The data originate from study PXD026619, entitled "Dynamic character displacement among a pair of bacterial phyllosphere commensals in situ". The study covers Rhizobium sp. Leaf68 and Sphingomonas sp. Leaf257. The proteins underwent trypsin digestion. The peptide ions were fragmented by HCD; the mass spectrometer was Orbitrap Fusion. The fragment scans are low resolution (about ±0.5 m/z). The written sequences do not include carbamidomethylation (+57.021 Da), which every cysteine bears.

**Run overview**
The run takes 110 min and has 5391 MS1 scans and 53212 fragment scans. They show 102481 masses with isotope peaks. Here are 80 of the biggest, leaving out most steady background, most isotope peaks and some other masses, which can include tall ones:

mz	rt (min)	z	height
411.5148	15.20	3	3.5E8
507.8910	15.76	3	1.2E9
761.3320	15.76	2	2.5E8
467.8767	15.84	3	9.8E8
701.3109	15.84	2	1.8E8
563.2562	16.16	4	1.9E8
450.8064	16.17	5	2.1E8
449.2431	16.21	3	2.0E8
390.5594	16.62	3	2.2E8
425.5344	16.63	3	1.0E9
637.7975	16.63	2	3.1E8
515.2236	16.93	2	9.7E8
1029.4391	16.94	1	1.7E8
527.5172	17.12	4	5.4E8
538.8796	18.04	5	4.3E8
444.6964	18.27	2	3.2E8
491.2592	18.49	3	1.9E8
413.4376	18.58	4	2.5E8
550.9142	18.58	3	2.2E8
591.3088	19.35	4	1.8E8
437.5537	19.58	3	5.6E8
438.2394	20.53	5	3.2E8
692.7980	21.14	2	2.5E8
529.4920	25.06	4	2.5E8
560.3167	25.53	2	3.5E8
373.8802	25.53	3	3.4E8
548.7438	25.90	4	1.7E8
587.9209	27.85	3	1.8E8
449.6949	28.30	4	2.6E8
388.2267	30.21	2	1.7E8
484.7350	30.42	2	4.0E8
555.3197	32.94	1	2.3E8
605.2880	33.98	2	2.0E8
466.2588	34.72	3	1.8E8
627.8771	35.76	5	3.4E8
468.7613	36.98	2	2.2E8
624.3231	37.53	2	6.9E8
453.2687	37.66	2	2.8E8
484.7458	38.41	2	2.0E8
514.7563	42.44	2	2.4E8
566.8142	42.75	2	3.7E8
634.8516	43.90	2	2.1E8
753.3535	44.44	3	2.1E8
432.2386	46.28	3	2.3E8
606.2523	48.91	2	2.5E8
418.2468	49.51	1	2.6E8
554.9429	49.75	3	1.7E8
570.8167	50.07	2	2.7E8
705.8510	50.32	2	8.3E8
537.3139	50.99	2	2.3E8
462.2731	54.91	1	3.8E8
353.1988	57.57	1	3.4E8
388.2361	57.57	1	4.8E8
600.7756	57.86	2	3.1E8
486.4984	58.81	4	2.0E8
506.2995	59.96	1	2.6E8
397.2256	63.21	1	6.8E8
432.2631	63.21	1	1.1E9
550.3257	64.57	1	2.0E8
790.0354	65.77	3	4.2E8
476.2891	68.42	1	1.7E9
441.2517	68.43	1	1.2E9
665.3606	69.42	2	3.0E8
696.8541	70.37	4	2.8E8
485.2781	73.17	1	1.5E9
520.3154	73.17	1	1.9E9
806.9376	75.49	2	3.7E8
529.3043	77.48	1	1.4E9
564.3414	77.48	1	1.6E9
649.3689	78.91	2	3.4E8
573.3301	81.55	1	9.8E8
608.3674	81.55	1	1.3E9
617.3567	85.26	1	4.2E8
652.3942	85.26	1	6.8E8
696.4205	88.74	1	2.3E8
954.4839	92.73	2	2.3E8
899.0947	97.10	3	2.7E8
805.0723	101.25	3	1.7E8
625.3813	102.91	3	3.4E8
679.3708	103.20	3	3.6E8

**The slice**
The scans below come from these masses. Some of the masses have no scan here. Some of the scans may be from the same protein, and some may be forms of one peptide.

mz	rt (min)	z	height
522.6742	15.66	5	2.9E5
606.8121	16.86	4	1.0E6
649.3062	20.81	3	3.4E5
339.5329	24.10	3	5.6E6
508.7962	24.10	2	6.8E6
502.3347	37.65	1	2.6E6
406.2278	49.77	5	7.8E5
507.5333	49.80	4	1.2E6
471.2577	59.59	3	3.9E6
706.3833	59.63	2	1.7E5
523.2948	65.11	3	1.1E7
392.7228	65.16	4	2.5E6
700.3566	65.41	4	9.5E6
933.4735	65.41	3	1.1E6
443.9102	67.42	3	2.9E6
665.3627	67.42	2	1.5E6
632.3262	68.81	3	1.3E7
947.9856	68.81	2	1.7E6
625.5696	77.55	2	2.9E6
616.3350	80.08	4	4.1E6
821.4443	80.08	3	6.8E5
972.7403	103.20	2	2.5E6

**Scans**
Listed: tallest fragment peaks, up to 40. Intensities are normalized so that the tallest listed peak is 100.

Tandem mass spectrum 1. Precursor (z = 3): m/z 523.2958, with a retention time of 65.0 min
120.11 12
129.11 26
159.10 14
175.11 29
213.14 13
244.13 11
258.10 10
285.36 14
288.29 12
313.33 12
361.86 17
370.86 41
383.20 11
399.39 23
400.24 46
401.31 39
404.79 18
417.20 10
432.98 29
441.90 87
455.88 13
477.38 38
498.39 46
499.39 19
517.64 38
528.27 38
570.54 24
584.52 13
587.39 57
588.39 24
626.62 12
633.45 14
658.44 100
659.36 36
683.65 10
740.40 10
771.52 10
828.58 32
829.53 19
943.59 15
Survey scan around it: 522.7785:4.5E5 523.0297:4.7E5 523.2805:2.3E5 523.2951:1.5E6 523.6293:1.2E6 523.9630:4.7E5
Top hit: RQDKPDGIAWIIR (high) or RQDKPDGIAWILR (very low)
The sequence fits with Ile and with Leu.
From: DUF1013 domain-containing protein (N4G62_17715, A0ABU5LVB6, Sphingomonas sanguinis)
Matched peaks for the first candidate: y1 (175.11), y2 (288.29), y3 (401.31), y4 (587.39), y5 (658.44), y6 (771.52), y7 (828.58), y8 (943.59), b3 (400.24), b4 (528.27), b5 2+ (313.33), b6 (740.40), b6 2+ (370.86), b7 2+ (399.39), b8 2+ (455.88), b10 2+ (584.52), y11-H2O 2+ (633.45), b3-NH3 (383.20), b6-H2O 2+ (361.86), a1 (129.11), p-H2O 3+ (517.64), imm. W (159.10), y4 iso1 (588.39), y5 iso1 (659.36), y7 iso1 (829.53)

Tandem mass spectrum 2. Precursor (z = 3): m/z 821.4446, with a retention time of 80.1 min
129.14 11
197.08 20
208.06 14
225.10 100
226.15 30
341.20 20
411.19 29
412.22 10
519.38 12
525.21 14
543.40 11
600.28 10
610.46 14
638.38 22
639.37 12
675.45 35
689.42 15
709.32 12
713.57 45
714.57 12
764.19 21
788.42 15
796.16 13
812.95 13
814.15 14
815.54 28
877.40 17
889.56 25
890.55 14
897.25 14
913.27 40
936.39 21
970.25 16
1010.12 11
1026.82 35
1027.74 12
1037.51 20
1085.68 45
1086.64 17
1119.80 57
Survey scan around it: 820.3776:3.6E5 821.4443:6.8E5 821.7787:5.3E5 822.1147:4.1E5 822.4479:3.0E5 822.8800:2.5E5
Top hit: SHWNIANITPKDPVTLGLTTQR (very high)
From: DUF1013 domain-containing protein (N4G62_17715, A0ABU5LVB6, Sphingomonas sanguinis)
Matched peaks: y6 (675.45), y7 (788.42), y8 (889.56), y10 (1085.68), y10 2+ (543.40), y13 2+ (713.57), y14 2+ (764.19), y16 2+ (877.40), y17 2+ (913.27), y19 2+ (1026.82), y20 2+ (1119.80), b2 (225.10), b3 (411.19), b4 (525.21), b5 (638.38), b6 (709.32), b8 (936.39), b9 (1037.51), b9 2+ (519.38), b12 2+ (689.42), a2 (197.08), p-H2O 3+ (815.54), b5 iso1 (639.37), y8 iso1 (890.55), y10 iso1 (1086.64)

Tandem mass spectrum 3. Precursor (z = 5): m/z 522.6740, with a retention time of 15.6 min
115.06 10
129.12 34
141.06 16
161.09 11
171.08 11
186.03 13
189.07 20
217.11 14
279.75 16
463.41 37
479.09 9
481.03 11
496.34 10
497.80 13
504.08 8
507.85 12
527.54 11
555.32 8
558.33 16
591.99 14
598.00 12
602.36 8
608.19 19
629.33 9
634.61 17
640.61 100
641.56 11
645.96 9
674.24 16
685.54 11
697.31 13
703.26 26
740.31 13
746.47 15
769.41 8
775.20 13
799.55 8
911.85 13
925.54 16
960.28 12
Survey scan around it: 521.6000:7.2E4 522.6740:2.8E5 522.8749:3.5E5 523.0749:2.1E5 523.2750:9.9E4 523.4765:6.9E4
Top hit: GGATSESTPPKGVEEEKPAKPAEKGK (very high)
From: a variant or close relative of ATP-dependent Clp protease ATP-binding subunit ClpA (clpA, A0ABU5LVB1, Sphingomonas sanguinis)
Matched peaks: y6 (629.33), y9 (925.54), y9 2+ (463.41), y11 2+ (591.99), y13 3+ (481.03), y17 2+ (911.85), y17 3+ (608.19), y18 2+ (960.28), y18 3+ (640.61), y20 3+ (703.26), y22 3+ (775.20), b2 (115.06), b3 (186.03), y1-H2O (129.12), y19 3+ or b8-NH3 (674.24)

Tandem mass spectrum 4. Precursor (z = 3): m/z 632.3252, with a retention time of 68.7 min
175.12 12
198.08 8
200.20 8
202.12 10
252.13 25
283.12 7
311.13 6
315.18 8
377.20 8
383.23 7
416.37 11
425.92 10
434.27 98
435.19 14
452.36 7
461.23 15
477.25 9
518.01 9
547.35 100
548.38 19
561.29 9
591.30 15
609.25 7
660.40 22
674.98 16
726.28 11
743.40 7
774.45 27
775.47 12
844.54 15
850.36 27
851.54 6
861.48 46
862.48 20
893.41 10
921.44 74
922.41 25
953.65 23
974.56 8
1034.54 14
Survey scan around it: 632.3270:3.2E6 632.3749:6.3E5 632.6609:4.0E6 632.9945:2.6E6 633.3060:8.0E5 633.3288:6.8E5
Top hit: NHPEISDGAISNLIGTTR (very high)
From: DUF1013 domain-containing protein (N4G62_17715, A0ABU5LVB6, Sphingomonas sanguinis)
Matched peaks: y1 (175.12), y3 (377.20), y4 (434.27), y5 (547.35), y6 (660.40), y7 (774.45), y8 (861.48), y9 (974.56), b2 (252.13), b5 (591.30), b8 (850.36), b8 2+ (425.92), b9 (921.44), b10 (1034.54), b10 2+ (518.01), b11 2+ (561.29), b13 2+ (674.98), y8-NH3 (844.54), b9-H2O 2+ (452.36), b9 2+ or b4-NH3 (461.23), y4 iso1 (435.19), y5 iso1 (548.38), y7 iso1 (775.47), b8 iso1 (851.54), y8 iso1 (862.48), b9 iso1 (922.41)

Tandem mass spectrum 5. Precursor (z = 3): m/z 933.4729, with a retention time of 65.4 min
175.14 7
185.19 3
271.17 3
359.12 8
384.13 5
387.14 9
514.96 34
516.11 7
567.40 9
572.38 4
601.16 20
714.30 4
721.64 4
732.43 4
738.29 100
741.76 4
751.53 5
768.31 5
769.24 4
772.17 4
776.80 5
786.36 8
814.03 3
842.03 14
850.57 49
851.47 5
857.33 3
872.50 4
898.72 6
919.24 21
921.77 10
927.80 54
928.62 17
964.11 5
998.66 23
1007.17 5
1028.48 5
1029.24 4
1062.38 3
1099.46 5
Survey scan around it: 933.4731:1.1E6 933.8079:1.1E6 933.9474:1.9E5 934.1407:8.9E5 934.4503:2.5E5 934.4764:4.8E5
Top hit: ATGGNADAQPTDTRLEGDREALLASLR (high)
From: DUF1013 domain-containing protein (N4G62_17715, A0ABU5LVB6, Sphingomonas sanguinis)
Matched peaks: y1 (175.14), y8 (872.50), y9 2+ (514.96), y10 2+ (572.38), y15 2+ (850.57), y15 3+ (567.40), y18 2+ (1007.17), y20 3+ (738.29), y24 3+ (857.33), b9 (786.36), b12 (1099.46), b19 2+ (964.11), b5-NH3 (384.13), b9-H2O (768.31), b13 2+ or y11 2+ (601.16), p-H2O 3+ (927.80)

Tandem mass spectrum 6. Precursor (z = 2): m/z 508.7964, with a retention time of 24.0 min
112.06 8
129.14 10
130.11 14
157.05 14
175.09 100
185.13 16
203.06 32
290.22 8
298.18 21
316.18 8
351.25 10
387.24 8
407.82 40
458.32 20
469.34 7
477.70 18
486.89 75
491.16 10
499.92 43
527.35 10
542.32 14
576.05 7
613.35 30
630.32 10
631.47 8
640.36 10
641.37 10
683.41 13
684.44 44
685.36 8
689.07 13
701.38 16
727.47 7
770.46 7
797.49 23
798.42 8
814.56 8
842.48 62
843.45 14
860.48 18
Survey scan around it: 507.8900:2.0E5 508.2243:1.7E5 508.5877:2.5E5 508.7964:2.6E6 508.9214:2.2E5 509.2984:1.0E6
Top hit: TTIAAIRDR (very high)
From: DUF1013 domain-containing protein (N4G62_17715, A0ABU5LVB6, Sphingomonas sanguinis)
Matched peaks: y2 (290.22), y5 (630.32), y6 (701.38), y6 2+ (351.25), y7 (814.56), y7 2+ (407.82), b2 (203.06), b3 (316.18), b4 (387.24), b7 (727.47), b8 (842.48), y1-H2O (157.05), y4-NH3 (542.32), y5-NH3 (613.35), y6-H2O (683.41), y7-NH3 (797.49), b2-H2O (185.13), b3-H2O (298.18), y1 or a2 (175.09), b5 or y8 2+ (458.32), p-H2O 2+ (499.92), y7-NH3 iso1 (798.42), b8 iso1 (843.45)

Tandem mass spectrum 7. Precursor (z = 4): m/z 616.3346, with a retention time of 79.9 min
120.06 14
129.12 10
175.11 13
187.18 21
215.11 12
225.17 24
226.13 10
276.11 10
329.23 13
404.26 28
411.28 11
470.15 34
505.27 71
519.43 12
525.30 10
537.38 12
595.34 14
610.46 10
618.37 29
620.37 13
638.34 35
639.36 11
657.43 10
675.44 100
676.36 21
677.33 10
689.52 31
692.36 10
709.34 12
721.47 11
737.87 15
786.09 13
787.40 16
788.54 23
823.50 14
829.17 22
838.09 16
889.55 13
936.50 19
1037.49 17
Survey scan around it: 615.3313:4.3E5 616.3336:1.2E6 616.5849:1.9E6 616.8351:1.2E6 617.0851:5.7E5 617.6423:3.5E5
The same neutral mass as scan 2, in a different charge state and at about the same time. Recurring here: that scan's b6, b8, b9, b9 2+, b12 2+, y6, y7 and y8.
Top hit: SHWNIANITPKDPVTLGLTTQR (very high)
From: DUF1013 domain-containing protein (N4G62_17715, A0ABU5LVB6, Sphingomonas sanguinis)
Matched peaks: y1 (175.11), y3 (404.26), y4 (505.27), y5 (618.37), y6 (675.44), y7 (788.54), y8 (889.55), b2 (225.17), b3 (411.28), b4 (525.30), b5 (638.34), b6 (709.34), b7 (823.50), b8 (936.50), b9 (1037.49), b9 2+ (519.43), b12 2+ (689.52), b13 2+ (737.87), b14 2+ (787.40), b15 2+ (838.09), y6-H2O (657.43), y13-H2O 3+ (470.15), b5-H2O (620.37), b6-NH3 (692.36), b15-H2O 2+ (829.17), b5 iso1 (639.36), y6 iso1 (676.36)

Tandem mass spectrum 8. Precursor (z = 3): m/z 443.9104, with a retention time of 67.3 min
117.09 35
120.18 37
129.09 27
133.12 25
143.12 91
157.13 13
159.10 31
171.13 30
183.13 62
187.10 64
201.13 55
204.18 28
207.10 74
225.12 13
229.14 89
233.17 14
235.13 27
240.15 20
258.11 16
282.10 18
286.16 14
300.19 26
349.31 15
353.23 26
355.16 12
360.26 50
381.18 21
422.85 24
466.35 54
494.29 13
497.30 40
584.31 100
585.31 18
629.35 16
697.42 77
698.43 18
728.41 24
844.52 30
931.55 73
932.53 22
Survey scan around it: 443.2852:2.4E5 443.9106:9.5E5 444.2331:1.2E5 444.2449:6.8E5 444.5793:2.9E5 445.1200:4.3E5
Top hit: LDAVSFISHGVGK (very high)
From: ATP-dependent Clp protease ATP-binding subunit ClpA (clpA, A0ABU5LVB1, Sphingomonas sanguinis)
Matched peaks: y2 (204.18), y4 (360.26), y5 (497.30), y6 (584.31), y7 (697.42), y7 2+ (349.31), y7 3+ (233.17), y8 (844.52), y8 2+ (422.85), y9 (931.55), y9 2+ (466.35), b2 (229.14), b3 (300.19), y1-H2O (129.09), y2-NH3 (187.10), y3-NH3 (286.16), b4-H2O (381.18), b7-H2O (728.41), a2 (201.13), b3-H2O or y8 3+ (282.10), imm. F (120.18), y6 iso1 (585.31), y7 iso1 (698.43), y9 iso1 (932.53)

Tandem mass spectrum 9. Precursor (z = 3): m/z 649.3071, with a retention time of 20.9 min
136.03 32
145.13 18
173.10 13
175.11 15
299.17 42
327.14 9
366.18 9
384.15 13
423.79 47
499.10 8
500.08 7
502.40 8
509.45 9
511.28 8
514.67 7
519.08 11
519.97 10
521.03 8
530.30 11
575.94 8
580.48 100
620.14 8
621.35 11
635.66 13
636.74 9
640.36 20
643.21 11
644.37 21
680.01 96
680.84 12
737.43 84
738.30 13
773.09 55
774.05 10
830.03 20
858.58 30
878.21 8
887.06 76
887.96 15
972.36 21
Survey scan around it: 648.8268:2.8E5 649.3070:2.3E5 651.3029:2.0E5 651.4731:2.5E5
Top hit: ATGGNADAQPTDTRLEGDR isolated at M+1 (very high)
From: DUF1013 domain-containing protein (N4G62_17715, A0ABU5LVB6, Sphingomonas sanguinis)
Matched peaks: y1 (175.11), y7 2+ (423.79), y10 2+ (580.48), y11 2+ (644.37), y12 2+ (680.01), y13 2+ (737.43), y14 2+ (773.09), y15 2+ (830.03), y16 2+ (858.58), y17 2+ (887.06), b2 (173.10), b5-NH3 (384.15), b8-H2O (640.36), a2 (145.13), p-H2O 3+ (643.21)

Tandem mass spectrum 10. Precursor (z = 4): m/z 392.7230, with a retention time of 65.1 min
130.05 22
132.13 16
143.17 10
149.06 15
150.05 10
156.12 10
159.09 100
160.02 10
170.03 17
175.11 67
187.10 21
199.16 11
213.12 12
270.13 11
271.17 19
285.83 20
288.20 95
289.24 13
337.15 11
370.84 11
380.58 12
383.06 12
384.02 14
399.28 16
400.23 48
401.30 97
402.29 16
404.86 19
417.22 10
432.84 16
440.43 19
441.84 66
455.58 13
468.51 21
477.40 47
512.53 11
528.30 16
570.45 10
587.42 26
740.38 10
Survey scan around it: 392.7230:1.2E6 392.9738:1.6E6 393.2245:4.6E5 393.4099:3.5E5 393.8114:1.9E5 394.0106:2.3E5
The same neutral mass as scan 1, at another charge and at about the same time. The peaks in common include scan 1's b4, b6, b6 2+, b7 2+, y1, y2, y3 and y4.
Top hit: RQDKPDGIAWIIR (high) or RQDKPDGIAWILR (very low)
The sequence fits with Ile and with Leu.
From: DUF1013 domain-containing protein (N4G62_17715, A0ABU5LVB6, Sphingomonas sanguinis)
Matched peaks for the first candidate: y1 (175.11), y2 (288.20), y3 (401.30), y4 (587.42), b2 2+ (143.17), b3 (400.23), b4 (528.30), b6 (740.38), b6 2+ (370.84), b7 2+ (399.28), y2-NH3 (271.17), imm. W (159.09), y3 iso1 (402.29)

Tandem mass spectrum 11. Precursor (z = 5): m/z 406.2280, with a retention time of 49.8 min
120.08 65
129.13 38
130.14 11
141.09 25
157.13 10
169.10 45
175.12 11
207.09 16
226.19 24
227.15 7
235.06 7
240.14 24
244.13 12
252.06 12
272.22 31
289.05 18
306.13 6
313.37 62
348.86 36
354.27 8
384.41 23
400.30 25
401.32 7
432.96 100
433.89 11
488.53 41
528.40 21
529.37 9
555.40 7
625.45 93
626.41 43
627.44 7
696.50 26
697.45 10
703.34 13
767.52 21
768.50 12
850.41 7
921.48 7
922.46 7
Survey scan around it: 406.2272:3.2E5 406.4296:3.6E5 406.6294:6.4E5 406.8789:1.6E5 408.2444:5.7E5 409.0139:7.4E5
Top hit: MKDGALSFAIEPAAPKKPR (very high)
From: a variant or close relative of ATP-dependent Clp protease ATP-binding subunit ClpA (clpA, A0ABU5LVB1, Sphingomonas sanguinis)
Matched peaks: y1 (175.12), y2 (272.22), y3 (400.30), y4 (528.40), y5 (625.45), y5 2+ (313.37), y6 (696.50), y6 2+ (348.86), y7 (767.52), y7 2+ (384.41), y8 2+ (432.96), b5 2+ (252.06), b7 (703.34), b8 (850.41), b9 (921.48), y1-H2O (157.13), imm. F (120.08), y3 iso1 (401.32), y4 iso1 (529.37), y5 iso1 (626.41), y6 iso1 (697.45), y7 iso1 (768.50)

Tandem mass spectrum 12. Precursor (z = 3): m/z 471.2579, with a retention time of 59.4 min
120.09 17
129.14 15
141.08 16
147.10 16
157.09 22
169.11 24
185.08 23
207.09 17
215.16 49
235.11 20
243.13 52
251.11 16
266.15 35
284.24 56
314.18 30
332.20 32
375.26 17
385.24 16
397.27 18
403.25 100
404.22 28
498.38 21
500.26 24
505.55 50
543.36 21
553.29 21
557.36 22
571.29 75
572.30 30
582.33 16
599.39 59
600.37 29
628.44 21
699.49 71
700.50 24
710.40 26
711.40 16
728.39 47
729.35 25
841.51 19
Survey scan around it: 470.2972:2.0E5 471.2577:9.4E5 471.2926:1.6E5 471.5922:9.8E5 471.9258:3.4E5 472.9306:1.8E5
Top hit: PSFAPALETTLHK (very high)
From: ATP-dependent Clp protease ATP-binding subunit ClpA (clpA, A0ABU5LVB1, Sphingomonas sanguinis)
Matched peaks: y1 (147.10), y2 (284.24), y3 (397.27), y4 (498.38), y5 (599.39), y6 (728.39), y7 (841.51), y9 2+ (505.55), b2 (185.08), b3 (332.20), b4 (403.25), b5 (500.26), b6 (571.29), y1-H2O (129.14), y2-H2O (266.15), y5-NH3 (582.33), y6-H2O (710.40), b3-H2O (314.18), b4-H2O (385.24), b6-H2O (553.29), a2 (157.09), a4 (375.26), imm. F (120.09), b4 iso1 (404.22), b6 iso1 (572.30), y5 iso1 (600.37), y6 iso1 (729.35)

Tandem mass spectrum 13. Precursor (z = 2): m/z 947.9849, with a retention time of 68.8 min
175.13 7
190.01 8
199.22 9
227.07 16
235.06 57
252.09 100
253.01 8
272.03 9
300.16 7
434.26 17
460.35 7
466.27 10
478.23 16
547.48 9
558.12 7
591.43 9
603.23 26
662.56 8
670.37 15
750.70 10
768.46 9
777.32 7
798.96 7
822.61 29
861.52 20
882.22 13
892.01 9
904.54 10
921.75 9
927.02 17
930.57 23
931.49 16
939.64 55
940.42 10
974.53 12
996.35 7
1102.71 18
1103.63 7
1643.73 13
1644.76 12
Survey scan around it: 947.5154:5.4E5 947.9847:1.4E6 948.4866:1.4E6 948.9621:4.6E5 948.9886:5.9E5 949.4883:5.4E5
Same neutral mass as scan 4, at another charge and at about the same time. The peaks in common include scan 4's b2, b5, y1, y4, y5, y8 and y9.
Top hit: NHPEISDGAISNLIGTTR (very high)
From: DUF1013 domain-containing protein (N4G62_17715, A0ABU5LVB6, Sphingomonas sanguinis)
Matched peaks: y1 (175.13), y4 (434.26), y5 (547.48), y8 (861.52), y9 (974.53), y11 (1102.71), y16 (1643.73), y16 2+ (822.61), b2 (252.09), b4 (478.23), b5 (591.43), y17-H2O 2+ (882.22), b2-NH3 (235.06), b4-H2O (460.35), y16 iso1 (1644.76)

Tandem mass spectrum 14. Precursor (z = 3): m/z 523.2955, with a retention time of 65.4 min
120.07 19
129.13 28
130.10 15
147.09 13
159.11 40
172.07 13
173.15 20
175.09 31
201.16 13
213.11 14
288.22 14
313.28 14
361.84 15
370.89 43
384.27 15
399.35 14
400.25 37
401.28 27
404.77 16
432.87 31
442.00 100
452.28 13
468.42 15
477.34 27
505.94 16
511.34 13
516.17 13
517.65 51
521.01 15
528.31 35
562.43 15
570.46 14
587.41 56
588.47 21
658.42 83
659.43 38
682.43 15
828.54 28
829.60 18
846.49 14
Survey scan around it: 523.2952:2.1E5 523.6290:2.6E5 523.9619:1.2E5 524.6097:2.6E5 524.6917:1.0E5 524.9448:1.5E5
The same precursor as scan 1 and at about the same time. The peaks in common include scan 1's b6 2+, b7 2+, y1, y2, y3, y4, y5 and y7.
Top hit: RQDKPDGIAWIIR (high) or RQDKPDGIAWILR (very low)
The sequence fits with Ile and with Leu.
From: DUF1013 domain-containing protein (N4G62_17715, A0ABU5LVB6, Sphingomonas sanguinis)
Matched peaks for the first candidate: y1 (175.09), y2 (288.22), y3 (401.28), y4 (587.41), y5 (658.42), y7 (828.54), y9 2+ (521.01), b3 (400.25), b4 (528.31), b5 2+ (313.28), b6 2+ (370.89), b7 2+ (399.35), b6-H2O 2+ (361.84), a1 (129.13), p-H2O 3+ (517.65), imm. W (159.11), y4 iso1 (588.47), y5 iso1 (659.43), y7 iso1 (829.60)

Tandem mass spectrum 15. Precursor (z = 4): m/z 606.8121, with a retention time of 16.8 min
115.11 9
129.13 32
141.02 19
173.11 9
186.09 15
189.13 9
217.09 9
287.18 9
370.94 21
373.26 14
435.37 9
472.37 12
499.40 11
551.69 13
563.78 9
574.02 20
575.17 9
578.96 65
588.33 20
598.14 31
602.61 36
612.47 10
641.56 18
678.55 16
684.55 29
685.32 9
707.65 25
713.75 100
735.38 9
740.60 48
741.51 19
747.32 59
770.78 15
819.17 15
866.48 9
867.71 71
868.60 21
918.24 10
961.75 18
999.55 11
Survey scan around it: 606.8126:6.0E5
Against scan 3, this peptide measures about 185.11 Da lighter. Recurring here: that scan's b2 and b3. Moved by the same mass, divided by the ion's charge: that scan's y9 to 740.60 (y7 here), y9 2+ to 370.94 (y7 2+ here), y11 2+ to 499.40 (y9 2+ here), y17 2+ to 819.17 (y15 2+ here), y18 2+ to 867.71 (y16 2+ here).
Top hit: GGATSESTPPKGVEEEKPAKPAEK (very high)
From: a variant or close relative of ATP-dependent Clp protease ATP-binding subunit ClpA (clpA, A0ABU5LVB1, Sphingomonas sanguinis)
Matched peaks: y7 (740.60), y7 2+ (370.94), y9 2+ (499.40), y10 2+ (563.78), y15 2+ (819.17), y16 2+ (867.71), y16 3+ (578.96), y18 2+ (961.75), y19 3+ (684.55), y20 3+ (713.75), y21 3+ (747.32), b2 (115.11), b3 (186.09), b4 (287.18), y1-H2O (129.13), y17 3+ or b19-H2O 3+ (612.47), y17 2+ or b19-H2O 2+ (918.24), p-H2O 4+ (602.61), y7 iso1 (741.51)

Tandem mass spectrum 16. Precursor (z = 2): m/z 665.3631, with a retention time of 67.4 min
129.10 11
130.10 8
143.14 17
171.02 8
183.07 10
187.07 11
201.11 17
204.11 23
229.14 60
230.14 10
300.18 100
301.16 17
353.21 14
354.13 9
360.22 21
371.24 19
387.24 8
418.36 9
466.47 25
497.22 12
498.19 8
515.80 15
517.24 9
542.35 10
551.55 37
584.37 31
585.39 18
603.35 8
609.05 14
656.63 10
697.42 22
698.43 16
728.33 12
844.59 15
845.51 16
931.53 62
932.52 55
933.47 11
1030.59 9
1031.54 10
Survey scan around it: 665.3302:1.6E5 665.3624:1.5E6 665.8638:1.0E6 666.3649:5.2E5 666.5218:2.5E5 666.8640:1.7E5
The same neutral mass as scan 8, at another charge and at about the same time. The peaks in common include scan 8's y2, y4, y5, y6, y7, y8, y9 and y9 2+.
Top hit: LDAVSFISHGVGK (very high)
From: ATP-dependent Clp protease ATP-binding subunit ClpA (clpA, A0ABU5LVB1, Sphingomonas sanguinis)
Matched peaks: y2 (204.11), y4 (360.22), y5 (497.22), y6 (584.37), y7 (697.42), y8 (844.59), y9 (931.53), y9 2+ (466.47), y10 (1030.59), y10 2+ (515.80), y11 2+ (551.55), y12 2+ (609.05), b2 (229.14), b3 (300.18), y1-H2O (129.10), y2-NH3 (187.07), y11-H2O 2+ (542.35), b7-H2O (728.33), a2 (201.11), a4 (371.24), p-H2O 2+ (656.63)

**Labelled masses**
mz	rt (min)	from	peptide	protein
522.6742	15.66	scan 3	GGATSESTPPKGVEEEKPAKPAEKGK	a variant or close relative of clpA
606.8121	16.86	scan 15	GGATSESTPPKGVEEEKPAKPAEK	a variant or close relative of clpA
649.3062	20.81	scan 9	ATGGNADAQPTDTRLEGDR isolated at M+1	DUF1013 domain-containing protein (A0ABU5LVB6)
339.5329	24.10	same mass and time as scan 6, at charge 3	TTIAAIRDR	DUF1013 domain-containing protein (A0ABU5LVB6)
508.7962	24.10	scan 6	TTIAAIRDR	DUF1013 domain-containing protein (A0ABU5LVB6)
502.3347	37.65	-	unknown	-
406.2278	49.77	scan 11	MKDGALSFAIEPAAPKKPR	a variant or close relative of clpA
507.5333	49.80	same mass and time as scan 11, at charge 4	MKDGALSFAIEPAAPKKPR	a variant or close relative of clpA
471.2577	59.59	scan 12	PSFAPALETTLHK	clpA
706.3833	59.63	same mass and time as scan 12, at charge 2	PSFAPALETTLHK	clpA
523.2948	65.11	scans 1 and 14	RQDKPDGIAWIIR	DUF1013 domain-containing protein (A0ABU5LVB6)
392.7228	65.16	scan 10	RQDKPDGIAWIIR	DUF1013 domain-containing protein (A0ABU5LVB6)
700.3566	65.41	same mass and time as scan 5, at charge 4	ATGGNADAQPTDTRLEGDREALLASLR	DUF1013 domain-containing protein (A0ABU5LVB6)
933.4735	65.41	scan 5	ATGGNADAQPTDTRLEGDREALLASLR	DUF1013 domain-containing protein (A0ABU5LVB6)
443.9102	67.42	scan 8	LDAVSFISHGVGK	clpA
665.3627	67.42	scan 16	LDAVSFISHGVGK	clpA
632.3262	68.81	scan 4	NHPEISDGAISNLIGTTR	DUF1013 domain-containing protein (A0ABU5LVB6)
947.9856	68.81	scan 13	NHPEISDGAISNLIGTTR	DUF1013 domain-containing protein (A0ABU5LVB6)
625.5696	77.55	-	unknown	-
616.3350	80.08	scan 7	SHWNIANITPKDPVTLGLTTQR	DUF1013 domain-containing protein (A0ABU5LVB6)
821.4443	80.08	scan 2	SHWNIANITPKDPVTLGLTTQR	DUF1013 domain-containing protein (A0ABU5LVB6)
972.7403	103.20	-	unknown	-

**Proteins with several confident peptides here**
- Scans 1, 2, 4, 5, 6, 7, 9, 10, 13 and 14: 6 peptides of DUF1013 domain-containing protein (N4G62_17715, A0ABU5LVB6, Sphingomonas sanguinis). These scans cover residues 93-154 and 166-192 of its 220 residues.
- Scans 3, 8, 11, 12, 15 and 16: 5 peptides of ATP-dependent Clp protease ATP-binding subunit ClpA (clpA, A0ABU5LVB1, Sphingomonas sanguinis) or of its close relatives.